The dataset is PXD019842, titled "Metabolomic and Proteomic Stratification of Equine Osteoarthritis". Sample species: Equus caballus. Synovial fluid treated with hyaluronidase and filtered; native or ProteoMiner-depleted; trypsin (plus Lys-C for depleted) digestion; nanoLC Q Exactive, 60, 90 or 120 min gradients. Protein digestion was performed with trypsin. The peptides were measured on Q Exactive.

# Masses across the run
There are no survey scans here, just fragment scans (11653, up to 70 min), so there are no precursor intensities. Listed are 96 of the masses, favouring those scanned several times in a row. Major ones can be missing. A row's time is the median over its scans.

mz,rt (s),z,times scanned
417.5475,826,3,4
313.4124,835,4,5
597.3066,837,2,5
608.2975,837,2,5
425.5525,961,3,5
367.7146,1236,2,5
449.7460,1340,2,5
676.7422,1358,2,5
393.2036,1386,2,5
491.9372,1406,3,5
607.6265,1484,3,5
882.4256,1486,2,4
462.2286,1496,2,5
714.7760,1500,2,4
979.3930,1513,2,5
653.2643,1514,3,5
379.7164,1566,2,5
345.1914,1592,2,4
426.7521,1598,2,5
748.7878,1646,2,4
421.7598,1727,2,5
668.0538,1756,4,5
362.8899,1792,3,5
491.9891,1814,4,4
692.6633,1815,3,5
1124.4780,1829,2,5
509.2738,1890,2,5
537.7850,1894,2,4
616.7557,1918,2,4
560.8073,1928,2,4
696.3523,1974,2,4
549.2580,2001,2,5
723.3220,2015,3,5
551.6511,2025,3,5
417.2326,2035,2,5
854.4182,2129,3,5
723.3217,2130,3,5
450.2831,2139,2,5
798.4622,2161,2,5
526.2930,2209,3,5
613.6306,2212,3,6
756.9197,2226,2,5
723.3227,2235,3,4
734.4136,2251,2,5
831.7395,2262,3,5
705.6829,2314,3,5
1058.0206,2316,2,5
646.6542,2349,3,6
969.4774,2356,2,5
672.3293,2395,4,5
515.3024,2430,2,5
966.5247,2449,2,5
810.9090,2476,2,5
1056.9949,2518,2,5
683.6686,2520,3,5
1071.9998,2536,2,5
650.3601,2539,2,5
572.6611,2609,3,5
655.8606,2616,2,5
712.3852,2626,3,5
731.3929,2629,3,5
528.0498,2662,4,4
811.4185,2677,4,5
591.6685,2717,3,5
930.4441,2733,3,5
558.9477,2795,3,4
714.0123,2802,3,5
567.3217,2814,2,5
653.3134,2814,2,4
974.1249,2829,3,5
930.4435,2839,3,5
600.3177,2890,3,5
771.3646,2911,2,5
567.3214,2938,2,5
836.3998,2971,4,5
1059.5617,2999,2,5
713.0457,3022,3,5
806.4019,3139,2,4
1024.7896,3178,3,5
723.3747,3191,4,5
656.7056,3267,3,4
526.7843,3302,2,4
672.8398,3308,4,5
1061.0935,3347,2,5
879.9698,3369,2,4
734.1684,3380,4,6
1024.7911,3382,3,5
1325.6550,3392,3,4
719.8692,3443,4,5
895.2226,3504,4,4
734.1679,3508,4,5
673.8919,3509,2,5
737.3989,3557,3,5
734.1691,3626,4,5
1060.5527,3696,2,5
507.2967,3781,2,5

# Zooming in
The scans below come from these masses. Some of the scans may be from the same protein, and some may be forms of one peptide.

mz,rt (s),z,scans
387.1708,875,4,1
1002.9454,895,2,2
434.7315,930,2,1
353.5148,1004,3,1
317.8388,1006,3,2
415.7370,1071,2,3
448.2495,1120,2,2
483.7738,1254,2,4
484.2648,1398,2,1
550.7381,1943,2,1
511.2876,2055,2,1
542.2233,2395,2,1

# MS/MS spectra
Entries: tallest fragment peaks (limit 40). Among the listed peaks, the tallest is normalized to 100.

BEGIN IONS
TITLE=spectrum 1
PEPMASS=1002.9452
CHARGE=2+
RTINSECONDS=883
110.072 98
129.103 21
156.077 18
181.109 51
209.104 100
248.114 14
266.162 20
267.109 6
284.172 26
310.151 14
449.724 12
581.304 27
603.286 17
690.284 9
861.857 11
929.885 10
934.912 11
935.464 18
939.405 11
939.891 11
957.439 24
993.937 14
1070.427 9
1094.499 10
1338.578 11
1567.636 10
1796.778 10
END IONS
Likeliest peptide: HATKDDNEHPQEPAEHK with a sodium ion in place of a proton (+21.982 Da); the site is not settled (probable)
Assignments: 110.072 imm. H | 129.103 y1-H2O+ | 181.109 a2+ | 209.104 b2+ | 266.162 y2-H2O+ | 267.109 internal-EH | 284.172 y2+ | 310.151 b3+ | 581.304 y5+ | 690.284 b6+ | 929.885 b16++ | 935.464 y8+ | 993.937 precursor-H2O++ | 1070.427 b9+ | 1567.636 y13+ | 1796.778 y15+

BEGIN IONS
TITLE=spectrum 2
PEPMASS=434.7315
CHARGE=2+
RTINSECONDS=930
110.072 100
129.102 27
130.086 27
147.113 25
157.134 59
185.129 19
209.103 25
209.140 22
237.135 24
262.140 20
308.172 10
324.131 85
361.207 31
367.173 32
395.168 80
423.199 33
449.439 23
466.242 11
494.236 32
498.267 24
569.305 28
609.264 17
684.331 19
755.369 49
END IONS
Likeliest peptide: IADAHVDK (secure)
Assignments: 110.072 imm. H | 129.102 y1-H2O+ | 130.086 y1-NH3+ | 147.113 y1+ | 157.134 a2+ | 185.129 b2+ | 209.103 internal-AH | 209.140 internal-HV-CO | 237.135 internal-HV | 262.140 y2+ | 308.172 internal-AHV | 324.131 internal-DAH | 361.207 y3+ | 395.168 internal-ADAH | 423.199 internal-DAHV | 498.267 y4+ | 569.305 y5+ | 684.331 y6+ | 755.369 y7+

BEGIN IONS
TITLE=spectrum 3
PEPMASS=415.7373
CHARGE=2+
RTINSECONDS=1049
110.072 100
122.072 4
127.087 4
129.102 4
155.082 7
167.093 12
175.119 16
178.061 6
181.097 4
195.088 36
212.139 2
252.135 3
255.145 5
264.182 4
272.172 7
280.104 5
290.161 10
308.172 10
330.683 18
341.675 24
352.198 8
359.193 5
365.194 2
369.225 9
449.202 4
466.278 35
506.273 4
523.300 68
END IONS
Likeliest peptide: LGHGPPPR (secure)
Assignments: 110.072 imm. H | 127.087 internal-GP-CO | 155.082 internal-GP | 167.093 internal-GH-CO | 175.119 y1+ | 195.088 internal-GH | 252.135 internal-GPP | 255.145 y2-NH3+ | 272.172 y2+ | 290.161 b3-H2O+ | 308.172 b3+ | 330.683 y6++ | 352.198 y3-NH3+ | 359.193 y7++ | 365.194 b4+ | 369.225 y3+ | 466.278 y4+ | 506.273 y5-NH3+ | 523.300 y5+

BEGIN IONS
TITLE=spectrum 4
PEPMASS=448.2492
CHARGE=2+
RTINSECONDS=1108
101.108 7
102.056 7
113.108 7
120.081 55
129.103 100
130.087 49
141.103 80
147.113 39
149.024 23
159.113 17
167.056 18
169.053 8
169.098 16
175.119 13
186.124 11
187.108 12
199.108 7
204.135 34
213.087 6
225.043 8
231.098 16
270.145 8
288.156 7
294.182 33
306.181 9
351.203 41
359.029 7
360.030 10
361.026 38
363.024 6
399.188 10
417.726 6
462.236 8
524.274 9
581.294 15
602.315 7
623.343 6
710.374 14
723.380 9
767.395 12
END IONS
Likeliest peptide: (cam)-KSVTEFK (uncertain) / K(cam)SVTEFK (outside chance)
The doubt is over which residue is modified.
Assignments (top candidate): 101.108 imm. K | 102.056 imm. E | 120.081 imm. F | 129.103 y1-H2O+ | 130.087 y1-NH3+ | 147.113 y1+ | 186.124 b1+ | 270.145 internal-SVT-H2O | 288.156 internal-SVT | 294.182 y2+ | 524.274 y4+ | 602.315 b5+ | 623.343 y5+ | 710.374 y6+

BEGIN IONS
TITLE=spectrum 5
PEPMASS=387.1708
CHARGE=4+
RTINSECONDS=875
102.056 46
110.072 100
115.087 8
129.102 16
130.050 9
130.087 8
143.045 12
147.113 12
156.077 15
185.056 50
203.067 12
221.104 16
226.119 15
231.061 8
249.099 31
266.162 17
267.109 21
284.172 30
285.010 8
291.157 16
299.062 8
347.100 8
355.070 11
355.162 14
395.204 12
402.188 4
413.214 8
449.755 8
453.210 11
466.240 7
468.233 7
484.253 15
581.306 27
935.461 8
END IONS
Relative to scan 1, the neutral mass is about 459.22 Da lighter. Shared peaks include that scan's y2+, y5+ and y8+. Moved by the same mass: that scan's b6+ to 231.061 (b2+ here).
Likeliest peptide: DDNEHPQEPAEHK (secure)
Assignments: 102.056 imm. E | 110.072 imm. H | 129.102 y1-H2O+ | 130.087 y1-NH3+ | 147.113 y1+ | 203.067 a2+ | 226.119 internal-PQ | 231.061 b2+ | 249.099 internal-EH-H2O | 266.162 y2-H2O+ | 267.109 internal-EH | 284.172 y2+ | 291.157 y5++ | 355.162 internal-PQE | 395.204 y3-H2O+ | 413.214 y3+ | 466.240 y4-H2O+ | 468.233 y8++ | 484.253 y4+ | 581.306 y5+ | 935.461 y8+

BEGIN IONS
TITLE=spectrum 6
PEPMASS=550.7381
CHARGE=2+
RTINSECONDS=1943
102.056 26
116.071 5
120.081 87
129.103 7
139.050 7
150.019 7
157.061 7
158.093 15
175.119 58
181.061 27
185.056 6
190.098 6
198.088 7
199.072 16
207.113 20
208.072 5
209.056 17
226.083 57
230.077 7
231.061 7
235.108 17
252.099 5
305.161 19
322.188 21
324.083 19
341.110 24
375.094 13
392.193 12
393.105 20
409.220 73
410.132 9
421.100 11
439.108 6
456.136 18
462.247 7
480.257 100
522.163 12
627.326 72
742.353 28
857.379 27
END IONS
Likeliest peptide: ENDDFASFR (secure)
Assignments: 102.056 a1+ | 120.081 imm. F | 158.093 y1-NH3+ | 175.119 y1+ | 207.113 internal-SF-CO | 226.083 b2-H2O+ | 230.077 internal-ND | 231.061 internal-DD | 235.108 internal-SF | 305.161 y2-NH3+ | 322.188 y2+ | 341.110 b3-H2O+ | 392.193 y3-NH3+ | 409.220 y3+ | 456.136 b4-H2O+ | 462.247 y4-H2O+ | 480.257 y4+ | 627.326 y5+ | 742.353 y6+ | 857.379 y7+

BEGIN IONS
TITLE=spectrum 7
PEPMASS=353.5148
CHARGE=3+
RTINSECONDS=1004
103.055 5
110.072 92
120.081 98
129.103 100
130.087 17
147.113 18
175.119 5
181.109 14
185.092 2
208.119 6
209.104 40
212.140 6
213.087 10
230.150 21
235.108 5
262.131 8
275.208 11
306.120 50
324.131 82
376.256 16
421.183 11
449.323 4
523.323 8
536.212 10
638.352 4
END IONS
Likeliest peptide: HADPDFTKK (secure)
Assignments: 110.072 imm. H | 120.081 imm. F | 129.103 y1-H2O+ | 130.087 y1-NH3+ | 147.113 y1+ | 181.109 a2+ | 185.092 internal-DP-CO | 209.104 b2+ | 212.140 internal-TK-H2O | 213.087 internal-DP | 230.150 internal-TK | 275.208 y2+ | 306.120 b3-H2O+ | 324.131 b3+ | 376.256 y3+ | 421.183 b4+ | 523.323 y4+ | 536.212 b5+ | 638.352 y5+

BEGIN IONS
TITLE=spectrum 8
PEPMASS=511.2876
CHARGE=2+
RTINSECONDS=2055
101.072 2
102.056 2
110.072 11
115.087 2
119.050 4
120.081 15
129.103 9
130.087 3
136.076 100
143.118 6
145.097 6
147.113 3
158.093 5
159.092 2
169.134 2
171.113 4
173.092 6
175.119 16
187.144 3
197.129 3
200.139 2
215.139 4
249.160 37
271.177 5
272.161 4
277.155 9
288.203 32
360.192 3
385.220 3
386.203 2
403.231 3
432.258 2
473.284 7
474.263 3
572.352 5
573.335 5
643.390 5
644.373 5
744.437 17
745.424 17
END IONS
Likeliest peptide: YLTAVAN(deam)LR (secure)
Assignments: 136.076 imm. Y | 143.118 internal-AV-CO | 145.097 internal-TA-CO | 158.093 y1-NH3+ | 171.113 internal-AV | 173.092 internal-TA | 175.119 y1+ | 187.144 internal-LT-CO | 197.129 internal-LT-H2O | 215.139 internal-LT | 249.160 a2+ | 271.177 y2-NH3+ | 272.161 internal-TAV | 277.155 b2+ | 288.203 y2+ | 360.192 b3-H2O+ | 385.220 y3-H2O+ | 386.203 y3-NH3+ | 403.231 y3+ | 474.263 y4+ | 573.335 y5+ | 644.373 y6+ | 745.424 y7+

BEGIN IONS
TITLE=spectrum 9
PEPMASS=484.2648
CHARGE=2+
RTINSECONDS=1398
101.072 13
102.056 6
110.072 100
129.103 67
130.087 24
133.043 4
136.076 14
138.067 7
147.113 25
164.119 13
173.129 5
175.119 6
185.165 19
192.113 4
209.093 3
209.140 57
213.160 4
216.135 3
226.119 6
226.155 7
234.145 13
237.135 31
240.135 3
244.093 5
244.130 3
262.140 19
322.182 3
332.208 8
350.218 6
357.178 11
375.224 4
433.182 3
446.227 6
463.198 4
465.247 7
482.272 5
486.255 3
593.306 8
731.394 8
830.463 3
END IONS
Likeliest peptide: HVLN(deam)QIDK (secure)
Assignments: 101.072 imm. Q | 110.072 imm. H | 129.103 y1-H2O+ | 130.087 y1-NH3+ | 147.113 y1+ | 185.165 internal-VL-CO | 209.140 a2+ | 213.160 internal-VL | 237.135 b2+ | 244.093 internal-N(deam)Q | 244.130 y2-H2O+ | 262.140 y2+ | 332.208 b3-H2O+ | 350.218 b3+ | 357.178 internal-LN(deam)Q | 375.224 y3+ | 465.247 b4+ | 486.255 y4-NH3+ | 593.306 b5+ | 731.394 y6+ | 830.463 y7+

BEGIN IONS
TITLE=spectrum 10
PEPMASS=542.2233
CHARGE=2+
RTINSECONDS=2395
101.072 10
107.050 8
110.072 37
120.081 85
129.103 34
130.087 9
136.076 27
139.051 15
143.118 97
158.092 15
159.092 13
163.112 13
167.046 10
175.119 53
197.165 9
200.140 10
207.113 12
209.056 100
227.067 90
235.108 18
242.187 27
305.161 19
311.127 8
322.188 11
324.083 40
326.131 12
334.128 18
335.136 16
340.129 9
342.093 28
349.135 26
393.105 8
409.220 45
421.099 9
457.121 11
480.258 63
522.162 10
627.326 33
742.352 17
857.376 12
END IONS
Compared with scan 6, this peptide measures about 17.03 Da lighter. Shared peaks include scan 6's y1+, y2+, y3+, y4+, y5+, y6+ and y7+.
Likeliest peptide: EN(-nh3)DDFASFR (favoured)
Assignments: 120.081 imm. F | 158.092 y1-NH3+ | 175.119 y1+ | 207.113 internal-SF-CO | 209.056 b2-H2O+ | 227.067 b2+ | 235.108 internal-SF | 305.161 y2-NH3+ | 322.188 y2+ | 324.083 b3-H2O+ | 342.093 b3+ | 409.220 y3+ | 457.121 b4+ | 480.258 y4+ | 627.326 y5+ | 742.352 y6+ | 857.376 y7+

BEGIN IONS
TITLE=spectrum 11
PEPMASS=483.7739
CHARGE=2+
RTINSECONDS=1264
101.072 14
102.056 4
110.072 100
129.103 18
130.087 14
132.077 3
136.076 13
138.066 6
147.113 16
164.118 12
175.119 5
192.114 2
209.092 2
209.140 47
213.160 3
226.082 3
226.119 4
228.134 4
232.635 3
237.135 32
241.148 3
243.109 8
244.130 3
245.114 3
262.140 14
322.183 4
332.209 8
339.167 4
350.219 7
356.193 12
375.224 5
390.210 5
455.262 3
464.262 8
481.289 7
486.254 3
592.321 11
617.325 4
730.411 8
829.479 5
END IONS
Against scan 9, the neutral mass is about 0.98 Da lighter. Shared peaks include that scan's b2+, b3+, y1+, y2+ and y3+. Moved by the same mass: that scan's b4+ to 464.262, b5+ to 592.321, y6+ to 730.411, y7+ to 829.479.
Likeliest peptide: HVLNQIDK (secure)
Assignments: 101.072 imm. Q | 110.072 imm. H | 129.103 y1-H2O+ | 130.087 y1-NH3+ | 147.113 y1+ | 209.140 a2+ | 213.160 internal-VL | 228.134 internal-LN | 232.635 b4++ | 237.135 b2+ | 243.109 internal-NQ | 244.130 y2-H2O+ | 245.114 y2-NH3+ | 262.140 y2+ | 332.209 b3-H2O+ | 350.219 b3+ | 356.193 internal-LNQ | 375.224 y3+ | 455.262 internal-VLNQ | 464.262 b4+ | 486.254 y4-NH3+ | 592.321 b5+ | 617.325 y5+ | 730.411 y6+ | 829.479 y7+

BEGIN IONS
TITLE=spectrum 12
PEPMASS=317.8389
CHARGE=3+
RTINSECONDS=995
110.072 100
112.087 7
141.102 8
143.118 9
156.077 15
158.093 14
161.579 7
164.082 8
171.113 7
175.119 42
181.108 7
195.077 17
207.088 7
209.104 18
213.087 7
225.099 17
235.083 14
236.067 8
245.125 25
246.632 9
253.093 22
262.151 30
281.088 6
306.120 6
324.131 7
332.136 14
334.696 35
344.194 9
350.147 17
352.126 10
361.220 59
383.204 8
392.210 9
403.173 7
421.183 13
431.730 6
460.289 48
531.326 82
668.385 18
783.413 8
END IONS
Likeliest peptide: APN(deam)HAVVSR (secure)
Assignments: 110.072 imm. H | 112.087 imm. R-NH3 | 141.102 a2+ | 143.118 internal-AV-CO | 158.093 y1-NH3+ | 171.113 internal-AV | 175.119 y1+ | 181.108 internal-HA-CO | 209.104 internal-HA | 213.087 internal-PN(deam) | 225.099 internal-N(deam)H-CO | 245.125 y2-NH3+ | 253.093 internal-N(deam)H | 262.151 y2+ | 324.131 internal-N(deam)HA | 334.696 y6++ | 344.194 y3-NH3+ | 350.147 internal-PN(deam)H | 361.220 y3+ | 383.204 y7-H2O++ | 392.210 y7++ | 403.173 b4-H2O+ | 421.183 b4+ | 431.730 y8-H2O++ | 460.289 y4+ | 531.326 y5+ | 668.385 y6+ | 783.413 y7+

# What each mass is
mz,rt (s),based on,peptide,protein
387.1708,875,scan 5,DDNEHPQEPAEHK,SERPINA1
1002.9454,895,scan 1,"HATKDDNEHPQEPAEHK plus a sodium ion in place of a proton (+21.982 Da), site not determined",SERPINA1
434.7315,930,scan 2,IADAHVDK,hrg
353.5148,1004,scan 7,HADPDFTKK,ITIH2
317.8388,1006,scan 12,APN(deam)HAVVSR,TF
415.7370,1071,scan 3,LGHGPPPR,hrg
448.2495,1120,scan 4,(cam)-KSVTEFK (only a guess),"TF, if the peptide is right"
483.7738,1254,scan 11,HVLNQIDK,AHSG
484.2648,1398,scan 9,HVLN(deam)QIDK,AHSG
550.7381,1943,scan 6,ENDDFASFR,hrg
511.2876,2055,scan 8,YLTAVAN(deam)LR,TF
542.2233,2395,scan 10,EN(-nh3)DDFASFR (uncertain),"hrg, if the peptide is right"

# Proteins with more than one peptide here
- Scans 1 and 5: 2 peptides of Serpin family A member 1 (SERPINA1, F7CYP1). These scans cover residues 36-52 of its 421 residues.
- Scans 2, 3 and 6: 3 peptides of Histidine-rich glycoprotein (hrg, A0A915VF08). These scans cover residues 56-63, 171-179 and 413-420 of its 509 residues. Scan 10 may belong here too.
- Scans 8 and 12: 2 peptides of Serotransferrin (TF, P27425). These scans cover residues 609-617 and 682-690 of its 706 residues. Scan 4 may belong here too.